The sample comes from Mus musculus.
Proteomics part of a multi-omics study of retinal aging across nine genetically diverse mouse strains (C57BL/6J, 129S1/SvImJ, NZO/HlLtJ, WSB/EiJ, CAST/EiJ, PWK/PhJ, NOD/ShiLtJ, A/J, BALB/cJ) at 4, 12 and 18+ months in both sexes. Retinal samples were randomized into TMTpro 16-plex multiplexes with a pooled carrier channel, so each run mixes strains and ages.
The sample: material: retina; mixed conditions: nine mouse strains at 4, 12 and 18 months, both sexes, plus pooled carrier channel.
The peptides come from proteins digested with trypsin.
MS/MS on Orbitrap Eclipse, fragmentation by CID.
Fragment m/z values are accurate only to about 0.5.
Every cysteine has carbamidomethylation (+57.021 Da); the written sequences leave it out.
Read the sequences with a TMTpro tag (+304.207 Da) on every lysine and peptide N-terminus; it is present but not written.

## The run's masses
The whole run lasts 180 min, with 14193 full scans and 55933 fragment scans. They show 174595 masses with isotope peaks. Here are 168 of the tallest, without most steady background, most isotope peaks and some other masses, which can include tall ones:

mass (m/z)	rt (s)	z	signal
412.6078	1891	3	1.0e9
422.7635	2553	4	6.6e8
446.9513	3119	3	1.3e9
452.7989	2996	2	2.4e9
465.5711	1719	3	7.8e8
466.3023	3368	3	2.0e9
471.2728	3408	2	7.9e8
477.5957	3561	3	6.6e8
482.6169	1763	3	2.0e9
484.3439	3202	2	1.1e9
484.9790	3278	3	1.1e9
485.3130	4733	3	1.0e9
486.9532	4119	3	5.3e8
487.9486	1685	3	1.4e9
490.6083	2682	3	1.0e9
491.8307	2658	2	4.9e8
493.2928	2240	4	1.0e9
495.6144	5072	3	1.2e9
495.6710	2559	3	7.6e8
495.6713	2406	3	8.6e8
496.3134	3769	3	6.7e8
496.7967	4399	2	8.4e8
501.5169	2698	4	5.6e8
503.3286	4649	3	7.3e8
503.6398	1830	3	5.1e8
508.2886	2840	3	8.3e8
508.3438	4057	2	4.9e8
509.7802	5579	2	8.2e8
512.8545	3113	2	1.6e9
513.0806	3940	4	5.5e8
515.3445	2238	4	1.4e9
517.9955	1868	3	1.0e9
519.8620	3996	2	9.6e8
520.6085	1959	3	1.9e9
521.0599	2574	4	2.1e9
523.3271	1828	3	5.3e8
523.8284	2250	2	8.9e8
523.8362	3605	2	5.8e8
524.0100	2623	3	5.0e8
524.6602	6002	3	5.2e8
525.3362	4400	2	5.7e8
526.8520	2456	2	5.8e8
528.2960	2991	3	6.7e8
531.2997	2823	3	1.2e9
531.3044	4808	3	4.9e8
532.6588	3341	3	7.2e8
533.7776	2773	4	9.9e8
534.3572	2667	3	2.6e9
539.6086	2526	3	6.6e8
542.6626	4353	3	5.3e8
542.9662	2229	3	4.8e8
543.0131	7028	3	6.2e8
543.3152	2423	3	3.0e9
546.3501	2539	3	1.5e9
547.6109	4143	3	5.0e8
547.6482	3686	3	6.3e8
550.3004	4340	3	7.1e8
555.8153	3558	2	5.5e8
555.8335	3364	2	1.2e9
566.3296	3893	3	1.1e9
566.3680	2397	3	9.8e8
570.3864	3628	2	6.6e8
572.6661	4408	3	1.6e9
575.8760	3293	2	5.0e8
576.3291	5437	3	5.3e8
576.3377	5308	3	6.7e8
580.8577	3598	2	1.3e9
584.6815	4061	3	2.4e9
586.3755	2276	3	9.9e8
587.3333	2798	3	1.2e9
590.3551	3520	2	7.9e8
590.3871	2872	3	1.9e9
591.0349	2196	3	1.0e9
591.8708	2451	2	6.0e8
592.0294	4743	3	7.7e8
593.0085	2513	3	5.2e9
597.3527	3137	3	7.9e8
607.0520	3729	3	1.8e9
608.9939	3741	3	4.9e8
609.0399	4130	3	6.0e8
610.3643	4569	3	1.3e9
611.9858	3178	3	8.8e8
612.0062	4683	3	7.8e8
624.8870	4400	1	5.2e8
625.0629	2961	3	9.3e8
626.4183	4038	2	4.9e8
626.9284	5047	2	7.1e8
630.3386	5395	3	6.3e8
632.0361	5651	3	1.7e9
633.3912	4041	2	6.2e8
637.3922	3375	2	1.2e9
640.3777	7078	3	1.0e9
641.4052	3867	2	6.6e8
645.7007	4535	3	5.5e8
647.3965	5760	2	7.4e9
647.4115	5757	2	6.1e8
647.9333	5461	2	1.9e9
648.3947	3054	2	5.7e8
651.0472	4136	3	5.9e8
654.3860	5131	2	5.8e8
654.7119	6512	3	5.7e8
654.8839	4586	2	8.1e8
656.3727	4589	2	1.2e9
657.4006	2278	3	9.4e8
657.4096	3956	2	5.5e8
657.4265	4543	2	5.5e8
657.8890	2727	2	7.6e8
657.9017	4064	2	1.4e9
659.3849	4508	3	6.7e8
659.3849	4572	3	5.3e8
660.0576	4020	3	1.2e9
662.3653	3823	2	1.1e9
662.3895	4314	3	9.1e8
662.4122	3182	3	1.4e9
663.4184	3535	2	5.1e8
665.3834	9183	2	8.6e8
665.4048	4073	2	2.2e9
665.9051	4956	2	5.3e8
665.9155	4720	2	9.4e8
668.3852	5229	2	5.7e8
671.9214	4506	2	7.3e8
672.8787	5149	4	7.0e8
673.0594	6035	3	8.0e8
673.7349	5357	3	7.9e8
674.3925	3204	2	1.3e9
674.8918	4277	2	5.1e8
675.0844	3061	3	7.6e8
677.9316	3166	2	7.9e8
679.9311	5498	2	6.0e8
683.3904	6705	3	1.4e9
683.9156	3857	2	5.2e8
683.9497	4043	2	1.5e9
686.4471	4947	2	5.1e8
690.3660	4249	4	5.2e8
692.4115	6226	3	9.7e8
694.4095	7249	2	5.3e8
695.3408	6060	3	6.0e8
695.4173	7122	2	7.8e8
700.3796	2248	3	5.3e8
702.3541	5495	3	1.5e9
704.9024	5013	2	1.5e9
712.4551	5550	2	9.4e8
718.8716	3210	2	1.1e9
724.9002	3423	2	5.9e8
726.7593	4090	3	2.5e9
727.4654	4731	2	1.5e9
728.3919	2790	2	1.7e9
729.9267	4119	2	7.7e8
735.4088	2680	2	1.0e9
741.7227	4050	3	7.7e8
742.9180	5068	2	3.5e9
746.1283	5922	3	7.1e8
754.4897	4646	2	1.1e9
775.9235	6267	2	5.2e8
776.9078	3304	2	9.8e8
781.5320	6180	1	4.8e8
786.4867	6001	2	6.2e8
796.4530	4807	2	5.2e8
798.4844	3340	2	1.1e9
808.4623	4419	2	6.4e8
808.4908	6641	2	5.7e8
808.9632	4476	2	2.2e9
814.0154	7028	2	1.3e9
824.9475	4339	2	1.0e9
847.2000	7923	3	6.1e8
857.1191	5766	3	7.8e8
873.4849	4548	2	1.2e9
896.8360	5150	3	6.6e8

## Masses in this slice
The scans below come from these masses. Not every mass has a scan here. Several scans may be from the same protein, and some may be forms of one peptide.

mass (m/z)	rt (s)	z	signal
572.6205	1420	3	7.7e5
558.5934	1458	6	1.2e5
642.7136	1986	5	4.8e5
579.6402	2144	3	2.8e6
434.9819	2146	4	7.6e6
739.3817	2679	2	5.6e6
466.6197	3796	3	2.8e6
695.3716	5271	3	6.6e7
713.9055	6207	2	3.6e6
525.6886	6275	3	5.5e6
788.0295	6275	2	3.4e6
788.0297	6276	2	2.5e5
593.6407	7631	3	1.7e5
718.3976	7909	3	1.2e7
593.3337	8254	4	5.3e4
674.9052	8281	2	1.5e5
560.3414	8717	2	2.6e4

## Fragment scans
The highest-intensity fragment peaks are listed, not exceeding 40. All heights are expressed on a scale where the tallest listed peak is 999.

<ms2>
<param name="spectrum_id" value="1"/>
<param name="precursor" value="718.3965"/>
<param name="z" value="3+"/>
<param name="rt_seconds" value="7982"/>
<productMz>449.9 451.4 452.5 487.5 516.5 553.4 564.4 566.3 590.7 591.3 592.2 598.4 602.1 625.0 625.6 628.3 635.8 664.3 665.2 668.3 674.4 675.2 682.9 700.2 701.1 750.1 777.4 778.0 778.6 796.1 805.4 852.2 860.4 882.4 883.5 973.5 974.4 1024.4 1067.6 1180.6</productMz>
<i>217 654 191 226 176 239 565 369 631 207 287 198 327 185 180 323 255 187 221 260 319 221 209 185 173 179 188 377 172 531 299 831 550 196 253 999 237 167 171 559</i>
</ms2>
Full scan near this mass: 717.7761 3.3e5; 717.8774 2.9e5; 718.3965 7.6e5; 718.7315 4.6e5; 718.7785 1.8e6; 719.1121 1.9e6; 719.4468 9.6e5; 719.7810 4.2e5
Sequence: FFNFLPLSSQDPAPIR [0.99]
Protein: Propionyl-CoA carboxylase beta chain, mitochondrial (Pccb, Q99MN9)
Peak labels:
553.4	y5
668.3	y6
883.5	y8
1180.6	y11
590.7	y11(2+)
778.0	y14(2+)
860.4	b4
973.5	b5
635.8	b8(2+)
974.4	b5 iso1

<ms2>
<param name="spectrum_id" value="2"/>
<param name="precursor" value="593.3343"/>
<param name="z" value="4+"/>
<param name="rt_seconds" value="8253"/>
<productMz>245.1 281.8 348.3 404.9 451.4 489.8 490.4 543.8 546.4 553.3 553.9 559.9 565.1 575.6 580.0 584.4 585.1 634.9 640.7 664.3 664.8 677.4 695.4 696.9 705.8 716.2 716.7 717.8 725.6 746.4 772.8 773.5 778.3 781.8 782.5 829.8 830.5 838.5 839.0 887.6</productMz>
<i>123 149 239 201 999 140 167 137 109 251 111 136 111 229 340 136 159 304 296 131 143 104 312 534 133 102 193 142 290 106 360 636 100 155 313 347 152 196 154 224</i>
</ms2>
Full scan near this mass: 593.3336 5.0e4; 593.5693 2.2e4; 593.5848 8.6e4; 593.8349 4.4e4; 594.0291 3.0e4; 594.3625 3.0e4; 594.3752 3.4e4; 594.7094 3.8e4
Sequence: YFYTGTEILGLIDEK [0.99]
Protein: Spectrin beta chain, erythrocytic (Sptb, P15508)
Peak labels:
451.4	y1
695.4	y3
348.3	y3(2+)
404.9	y4(2+)
489.8	y6(2+)
546.4	y7(2+)
746.4	y11(2+)
778.3	b3
640.7	b8(2+)
696.9	b9(2+)
725.6	b10(2+)
781.8	b11(2+)
838.5	b12(2+)
677.4	y3-H2O
772.8	b11-H2O(2+)
829.8	b12-H2O(2+)

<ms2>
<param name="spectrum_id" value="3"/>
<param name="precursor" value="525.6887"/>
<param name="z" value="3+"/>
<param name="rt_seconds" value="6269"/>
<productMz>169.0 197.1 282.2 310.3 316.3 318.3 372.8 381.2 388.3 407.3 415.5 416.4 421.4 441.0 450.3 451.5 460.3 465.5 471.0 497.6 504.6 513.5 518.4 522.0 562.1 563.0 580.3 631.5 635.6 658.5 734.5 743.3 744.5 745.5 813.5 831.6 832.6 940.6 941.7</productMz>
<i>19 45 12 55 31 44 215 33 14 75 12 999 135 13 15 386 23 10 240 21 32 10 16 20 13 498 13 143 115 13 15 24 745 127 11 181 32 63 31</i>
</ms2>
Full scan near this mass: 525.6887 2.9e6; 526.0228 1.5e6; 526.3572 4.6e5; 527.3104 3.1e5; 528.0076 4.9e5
Sequence: VNIIPVIAK [0.99]
Protein: Neuronal-specific septin-3 (Septin3, Q9Z1S5) (or a close relative)
Peak labels:
451.5	y1
635.6	y3
318.3	y3(2+)
831.6	y5
416.4	y5(2+)
631.5	b3
316.3	b3(2+)
744.5	b4
372.8	b4(2+)
421.4	b5(2+)
940.6	b6
471.0	b6(2+)
563.0	b8(2+)
407.3	y5-H2O(2+)
745.5	b4 iso1
832.6	y5 iso1
941.7	b6 iso1

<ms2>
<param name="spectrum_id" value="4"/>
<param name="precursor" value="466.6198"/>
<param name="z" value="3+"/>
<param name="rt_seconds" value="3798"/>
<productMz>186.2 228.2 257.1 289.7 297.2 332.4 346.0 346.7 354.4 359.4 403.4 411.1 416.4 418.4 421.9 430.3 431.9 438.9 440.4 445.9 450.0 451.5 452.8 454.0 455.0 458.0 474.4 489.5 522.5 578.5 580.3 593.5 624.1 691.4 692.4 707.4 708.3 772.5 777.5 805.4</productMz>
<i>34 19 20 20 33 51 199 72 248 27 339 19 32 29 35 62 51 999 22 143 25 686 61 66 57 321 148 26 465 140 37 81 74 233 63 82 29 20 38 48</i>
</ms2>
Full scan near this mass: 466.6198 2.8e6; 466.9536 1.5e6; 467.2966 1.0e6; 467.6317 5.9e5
Sequence: CLINAAK [0.99]
Protein: T-complex protein 1 subunit alpha (Tcp1, P11983)
Peak labels:
451.5	y1
522.5	y2
593.5	y3
707.4	y4
354.4	y4(2+)
578.5	b2
691.4	b3
805.4	b4
403.4	b4(2+)
438.9	b5(2+)
474.4	b6(2+)
692.4	b3 iso1
708.3	y4 iso1

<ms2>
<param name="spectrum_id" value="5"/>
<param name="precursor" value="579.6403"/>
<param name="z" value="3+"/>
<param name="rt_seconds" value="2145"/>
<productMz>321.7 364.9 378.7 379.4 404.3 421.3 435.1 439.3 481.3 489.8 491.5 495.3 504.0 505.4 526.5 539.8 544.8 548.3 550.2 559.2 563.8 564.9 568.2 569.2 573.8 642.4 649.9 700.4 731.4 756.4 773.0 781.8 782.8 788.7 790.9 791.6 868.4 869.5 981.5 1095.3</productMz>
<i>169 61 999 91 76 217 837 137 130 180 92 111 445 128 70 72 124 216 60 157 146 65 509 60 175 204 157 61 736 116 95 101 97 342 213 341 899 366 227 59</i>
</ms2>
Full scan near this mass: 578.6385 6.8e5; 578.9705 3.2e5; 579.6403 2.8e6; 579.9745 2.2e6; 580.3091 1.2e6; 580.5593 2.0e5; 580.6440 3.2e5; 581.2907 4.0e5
Sequence: VTHNIHYETYR [0.99]
Protein: Neuronal-specific septin-3 (Septin3, Q9Z1S5)
Peak labels:
439.3	y3
568.2	y4
731.4	y5
868.4	y6
981.5	y7
491.5	y7(2+)
548.3	y8(2+)
404.3	b1
505.4	b2
642.4	b3
321.7	b3(2+)
756.4	b4
378.7	b4(2+)
504.0	b6(2+)
649.9	b8(2+)
700.4	b9(2+)
781.8	b10(2+)
421.3	y3-H2O
550.2	y4-H2O
773.0	b10-H2O(2+)
435.1	y6(2+) or b5(2+)
495.3	b6-NH3(2+) or b6-H2O(2+)
573.8	parent-H2O(3+)
569.2	y4 iso1

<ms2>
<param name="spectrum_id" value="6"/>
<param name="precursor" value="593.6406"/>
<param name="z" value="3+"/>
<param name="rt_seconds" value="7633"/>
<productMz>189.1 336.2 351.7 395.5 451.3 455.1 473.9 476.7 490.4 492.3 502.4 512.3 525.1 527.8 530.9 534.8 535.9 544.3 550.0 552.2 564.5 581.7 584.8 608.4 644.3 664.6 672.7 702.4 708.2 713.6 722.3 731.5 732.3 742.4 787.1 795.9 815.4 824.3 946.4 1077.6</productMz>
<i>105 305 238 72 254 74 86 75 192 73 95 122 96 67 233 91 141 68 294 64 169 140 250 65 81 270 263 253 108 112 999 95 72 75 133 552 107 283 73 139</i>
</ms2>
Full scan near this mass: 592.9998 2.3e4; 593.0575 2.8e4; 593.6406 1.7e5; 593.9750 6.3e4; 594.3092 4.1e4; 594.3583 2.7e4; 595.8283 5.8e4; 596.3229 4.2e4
Sequence: ANPDPNTCLGVFGL [0.90]
Protein: Transformer-2 protein homolog alpha (Tra2a, Q6PFR5)
Peak labels:
189.1	y2
336.2	y3
492.3	y5
1077.6	y10
490.4	b2
702.4	b4
351.7	b4(2+)
644.3	b9(2+)
672.7	b10(2+)
722.3	b11(2+)
795.9	b12(2+)
824.3	b13(2+)
713.6	b11-H2O(2+)
787.1	b12-H2O(2+)
815.4	b13-H2O(2+)

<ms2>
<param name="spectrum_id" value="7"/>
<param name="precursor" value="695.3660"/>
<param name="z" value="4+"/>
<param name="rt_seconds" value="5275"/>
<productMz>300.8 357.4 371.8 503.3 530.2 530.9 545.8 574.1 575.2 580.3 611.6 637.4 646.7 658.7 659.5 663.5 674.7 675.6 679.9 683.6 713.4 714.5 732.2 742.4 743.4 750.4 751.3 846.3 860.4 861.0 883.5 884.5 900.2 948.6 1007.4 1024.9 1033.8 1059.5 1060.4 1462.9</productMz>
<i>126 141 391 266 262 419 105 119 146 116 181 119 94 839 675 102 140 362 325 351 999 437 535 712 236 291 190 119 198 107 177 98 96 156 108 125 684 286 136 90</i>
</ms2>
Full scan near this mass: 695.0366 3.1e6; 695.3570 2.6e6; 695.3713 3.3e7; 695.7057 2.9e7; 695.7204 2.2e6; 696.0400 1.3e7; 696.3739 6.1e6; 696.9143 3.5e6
Sequence: VVPLP[Oxidation]GPP[Oxidation]GAAGLP[Oxidation]GSP[Oxidation]GFP[Oxidation]GPQGDR [0.35]
Protein: Collagen alpha-1(IV) chain (Col4a1, P02463), if the peptide is right
Peak labels:
742.4	y7
371.8	y7(2+)
1059.5	y10
530.2	y10(2+)
658.7	y13(2+)
900.2	y19(2+)
948.6	y20(2+)
1033.8	y22(2+)
503.3	b2
300.8	b3(2+)
713.4	b4
357.4	b4(2+)
883.5	b6
675.6	b12(2+)
1462.9	b13
732.2	b13(2+)
860.4	b16(2+)
714.5	b4 iso1
743.4	y7 iso1
884.5	b6 iso1
1060.4	y10 iso1

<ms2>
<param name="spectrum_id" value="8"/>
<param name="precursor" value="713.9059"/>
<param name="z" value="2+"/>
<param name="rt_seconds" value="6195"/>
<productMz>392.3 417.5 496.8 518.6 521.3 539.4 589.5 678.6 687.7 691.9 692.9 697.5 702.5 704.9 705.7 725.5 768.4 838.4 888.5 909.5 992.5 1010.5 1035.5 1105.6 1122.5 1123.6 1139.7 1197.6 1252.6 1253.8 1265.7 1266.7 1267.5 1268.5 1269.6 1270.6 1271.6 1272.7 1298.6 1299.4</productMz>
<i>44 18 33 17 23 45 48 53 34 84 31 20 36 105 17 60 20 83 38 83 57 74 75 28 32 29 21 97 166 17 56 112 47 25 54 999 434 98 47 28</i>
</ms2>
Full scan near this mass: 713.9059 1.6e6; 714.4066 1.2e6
Sequence: SFWLATIER [0.99]
Protein: Collagen alpha-1(IV) chain (Col4a1, P02463)
Peak labels:
589.5	y5
702.5	y6
888.5	y7
1035.5	y8
392.3	b1
539.4	b2
725.5	b3
838.4	b4
909.5	b5
1010.5	b6
1252.6	b8
521.3	b2-H2O
992.5	b6-H2O
1105.6	b7-H2O
704.9	parent-H2O(2+)

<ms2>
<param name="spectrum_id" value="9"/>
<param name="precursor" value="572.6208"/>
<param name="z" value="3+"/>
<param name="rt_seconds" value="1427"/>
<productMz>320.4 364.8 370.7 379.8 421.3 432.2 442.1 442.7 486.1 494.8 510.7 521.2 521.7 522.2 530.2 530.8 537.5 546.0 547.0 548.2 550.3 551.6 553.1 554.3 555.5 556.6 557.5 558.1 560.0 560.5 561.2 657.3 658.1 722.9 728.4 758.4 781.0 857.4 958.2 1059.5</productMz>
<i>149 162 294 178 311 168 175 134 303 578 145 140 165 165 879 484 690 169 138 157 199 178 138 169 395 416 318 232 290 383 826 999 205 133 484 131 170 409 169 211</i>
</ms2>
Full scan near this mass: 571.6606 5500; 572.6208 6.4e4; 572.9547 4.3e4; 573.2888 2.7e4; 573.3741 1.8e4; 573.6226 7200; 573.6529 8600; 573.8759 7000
Sequence: HSQTTEAPQCPR [0.99]
Protein: a variant or close relative of Collagen alpha-1(IV) chain (Col4a1, P02463)
Peak labels:
432.2	y3
560.5	y4
728.4	y6
364.8	y6(2+)
857.4	y7
442.1	b1
758.4	b4
379.8	b4(2+)
494.8	b6(2+)
722.9	b10(2+)
521.2	b7-H2O(2+) or y9-H2O(2+)
530.2	y9(2+) or b7(2+)
657.3	y5 or b3
1059.5	b7 or y9

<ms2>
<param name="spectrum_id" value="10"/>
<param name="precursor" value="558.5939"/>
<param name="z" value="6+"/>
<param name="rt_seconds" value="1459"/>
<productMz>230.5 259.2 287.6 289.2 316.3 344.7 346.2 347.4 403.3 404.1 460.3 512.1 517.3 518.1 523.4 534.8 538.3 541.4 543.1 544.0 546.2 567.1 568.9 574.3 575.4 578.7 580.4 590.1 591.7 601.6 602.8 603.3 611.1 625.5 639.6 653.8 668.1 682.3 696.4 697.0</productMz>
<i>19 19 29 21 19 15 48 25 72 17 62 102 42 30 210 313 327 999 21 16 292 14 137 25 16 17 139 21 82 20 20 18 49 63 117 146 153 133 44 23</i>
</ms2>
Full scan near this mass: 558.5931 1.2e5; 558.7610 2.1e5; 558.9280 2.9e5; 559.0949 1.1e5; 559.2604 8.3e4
Sequence: AHTPTPGIYMGRPTHS[Phospho]GGGGGGGGGGGGGGGGGGGR [0.35]; alternatively AHT[Phospho]PTPGIYMGRPTHSGGGGGGGGGGGGGGGGGGGR [0.20]; alternatively AHTPT[Phospho]PGIYMGRPTHSGGGGGGGGGGGGGGGGGGGR [0.20]; alternatively AHTPTPGIYMGRPT[Phospho]HSGGGGGGGGGGGGGGGGGGGR [0.05]
Protein: Transformer-2 protein homolog alpha (Tra2a, Q6PFR5), if the peptide is right
Peak labels under the best match:
289.2	y3
346.2	y4
403.3	y5
460.3	y6
517.3	y7
574.3	y8
287.6	y8(2+)
639.6	y25(3+)
404.1	y5 iso1

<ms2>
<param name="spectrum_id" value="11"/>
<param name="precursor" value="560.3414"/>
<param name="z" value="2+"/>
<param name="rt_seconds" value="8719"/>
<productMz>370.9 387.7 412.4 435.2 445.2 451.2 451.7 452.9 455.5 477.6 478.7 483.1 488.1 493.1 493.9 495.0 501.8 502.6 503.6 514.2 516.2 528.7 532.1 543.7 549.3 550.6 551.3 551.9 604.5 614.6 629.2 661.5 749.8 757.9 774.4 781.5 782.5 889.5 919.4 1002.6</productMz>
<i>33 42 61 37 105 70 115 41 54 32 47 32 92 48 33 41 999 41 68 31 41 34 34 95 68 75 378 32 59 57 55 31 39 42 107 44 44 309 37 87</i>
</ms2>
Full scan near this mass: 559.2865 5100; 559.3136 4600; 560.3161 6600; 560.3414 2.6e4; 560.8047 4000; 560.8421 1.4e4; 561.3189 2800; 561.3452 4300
Sequence: WIGLDLV [0.99]
Protein: T-complex protein 1 subunit alpha (Tcp1, P11983)
Peak labels:
516.2	y5
604.5	b2
661.5	b3
774.4	b4
889.5	b5
1002.6	b6
551.3	parent-H2O(2+)

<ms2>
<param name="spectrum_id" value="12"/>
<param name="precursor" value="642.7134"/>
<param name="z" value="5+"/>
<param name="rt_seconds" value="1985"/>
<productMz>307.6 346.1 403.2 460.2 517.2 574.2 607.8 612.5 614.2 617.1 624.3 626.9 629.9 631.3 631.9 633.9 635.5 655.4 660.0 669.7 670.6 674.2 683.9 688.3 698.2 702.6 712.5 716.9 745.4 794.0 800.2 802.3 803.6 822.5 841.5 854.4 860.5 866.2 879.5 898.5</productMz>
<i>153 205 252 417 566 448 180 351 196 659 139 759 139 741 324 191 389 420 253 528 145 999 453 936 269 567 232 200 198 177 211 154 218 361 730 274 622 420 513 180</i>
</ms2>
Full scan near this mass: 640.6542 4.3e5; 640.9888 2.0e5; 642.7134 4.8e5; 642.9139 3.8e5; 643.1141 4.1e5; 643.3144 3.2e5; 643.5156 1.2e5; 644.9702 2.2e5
Sequence: AHTPTPGIYMGRPTHSGGGGGGGGGGGGGGGGGGR [0.90]
Protein: a variant or close relative of Transformer-2 protein homolog alpha (Tra2a, Q6PFR5)
Peak labels:
346.1	y4
403.2	y5
460.2	y6
517.2	y7
574.2	y8
631.3	y9
688.3	y10
745.4	y11
802.3	y12
800.2	y30(3+)
866.2	y32(3+)
794.0	b12(2+)
822.5	b24(3+)
879.5	b27(3+)
614.2	y9-NH3 or b3
803.6	y23-H2O(2+) or b23(3+)
841.5	b25(3+) or y13-H2O
898.5	y14-H2O or b28(3+)

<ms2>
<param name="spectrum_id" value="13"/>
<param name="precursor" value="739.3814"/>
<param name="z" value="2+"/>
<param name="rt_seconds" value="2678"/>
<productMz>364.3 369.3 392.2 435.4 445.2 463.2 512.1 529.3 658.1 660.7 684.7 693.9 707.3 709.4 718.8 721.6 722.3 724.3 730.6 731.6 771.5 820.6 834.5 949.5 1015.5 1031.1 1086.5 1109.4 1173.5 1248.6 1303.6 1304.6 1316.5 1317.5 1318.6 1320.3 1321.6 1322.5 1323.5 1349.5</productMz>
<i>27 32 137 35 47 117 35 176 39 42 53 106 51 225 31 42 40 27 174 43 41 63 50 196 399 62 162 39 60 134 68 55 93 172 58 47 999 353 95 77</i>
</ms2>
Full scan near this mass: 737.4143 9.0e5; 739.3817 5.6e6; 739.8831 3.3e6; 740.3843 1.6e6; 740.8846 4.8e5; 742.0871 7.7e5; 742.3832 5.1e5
Sequence: SAPFIECHGR [0.99]
Protein: Collagen alpha-1(IV) chain (Col4a1, P02463)
Peak labels:
369.3	y3
529.3	y4
658.1	y5
1015.5	y8
1086.5	y9
392.2	b1
463.2	b2
707.3	b4
820.6	b5
949.5	b6
1109.4	b7
1303.6	b9
512.1	y4-NH3
445.2	b2-H2O
364.3	a1
435.4	a2
730.6	parent-H2O(2+)
1304.6	b9 iso1

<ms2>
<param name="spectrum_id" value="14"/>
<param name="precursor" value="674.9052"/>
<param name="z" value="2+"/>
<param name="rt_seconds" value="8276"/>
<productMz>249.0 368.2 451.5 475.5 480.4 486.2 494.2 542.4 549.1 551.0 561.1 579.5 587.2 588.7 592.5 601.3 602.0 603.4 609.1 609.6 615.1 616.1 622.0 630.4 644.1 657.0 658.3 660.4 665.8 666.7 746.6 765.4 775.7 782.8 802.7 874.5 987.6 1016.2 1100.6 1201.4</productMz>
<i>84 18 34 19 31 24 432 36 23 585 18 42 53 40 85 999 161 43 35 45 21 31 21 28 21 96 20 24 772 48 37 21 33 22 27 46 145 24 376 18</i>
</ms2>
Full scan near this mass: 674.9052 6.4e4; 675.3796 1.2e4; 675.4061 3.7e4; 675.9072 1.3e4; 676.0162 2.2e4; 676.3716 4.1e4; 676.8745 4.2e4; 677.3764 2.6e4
Sequence: SLLQQLLTE [0.99]
Protein: Nuclear receptor coactivator 1 (Ncoa1, P70365)
Peak labels:
249.0	y2
603.4	y5
746.6	b4
874.5	b5
987.6	b6
1100.6	b7
665.8	parent-H2O(2+)

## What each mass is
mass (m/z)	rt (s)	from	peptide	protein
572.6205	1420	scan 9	HSQTTEAPQCPR	a variant or close relative of Col4a1
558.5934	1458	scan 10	AHTPTPGIYMGRPTHS[Phospho]GGGGGGGGGGGGGGGGGGGR (only a guess)	Tra2a, if the peptide is right
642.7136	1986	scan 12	AHTPTPGIYMGRPTHSGGGGGGGGGGGGGGGGGGR	a variant or close relative of Tra2a
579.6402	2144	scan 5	VTHNIHYETYR	Septin3
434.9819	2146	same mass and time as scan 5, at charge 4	VTHNIHYETYR	Septin3
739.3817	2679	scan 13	SAPFIECHGR	Col4a1
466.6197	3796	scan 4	CLINAAK	Tcp1
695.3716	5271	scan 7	VVPLP[Oxidation]GPP[Oxidation]GAAGLP[Oxidation]GSP[Oxidation]GFP[Oxidation]GPQGDR (only a guess)	Col4a1, if the peptide is right
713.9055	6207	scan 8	SFWLATIER	Col4a1
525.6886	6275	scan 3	VNIIPVIAK	Septin3 (or a close relative)
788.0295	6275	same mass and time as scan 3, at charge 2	VNIIPVIAK	Septin3 (or a close relative)
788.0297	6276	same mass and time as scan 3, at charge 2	VNIIPVIAK	Septin3 (or a close relative)
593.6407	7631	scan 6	ANPDPNTCLGVFGL	Tra2a
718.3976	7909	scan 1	FFNFLPLSSQDPAPIR	Pccb
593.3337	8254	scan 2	YFYTGTEILGLIDEK	Sptb
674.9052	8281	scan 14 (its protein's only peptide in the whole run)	SLLQQLLTE	Ncoa1 (rests on one peptide)
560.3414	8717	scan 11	WIGLDLV	Tcp1

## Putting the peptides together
- Scans 3 and 5: 2 peptides of Neuronal-specific septin-3 (Septin3, Q9Z1S5). These scans cover residues 200-208 and 315-325 of its 350 residues. 1 of the peptides could also come from a close relative.
- Scans 4 and 11: 2 peptides of T-complex protein 1 subunit alpha (Tcp1, P11983). These scans cover residues 147-153 and 485-491 of its 556 residues.
- Scans 6 and 12: 2 peptides of Transformer-2 protein homolog alpha (Tra2a, Q6PFR5) or of its close relatives. Scan 10 may belong here too.
- Scans 8, 9 and 13: 3 peptides of Collagen alpha-1(IV) chain (Col4a1, P02463) or of its close relatives. Scan 7 may belong here too.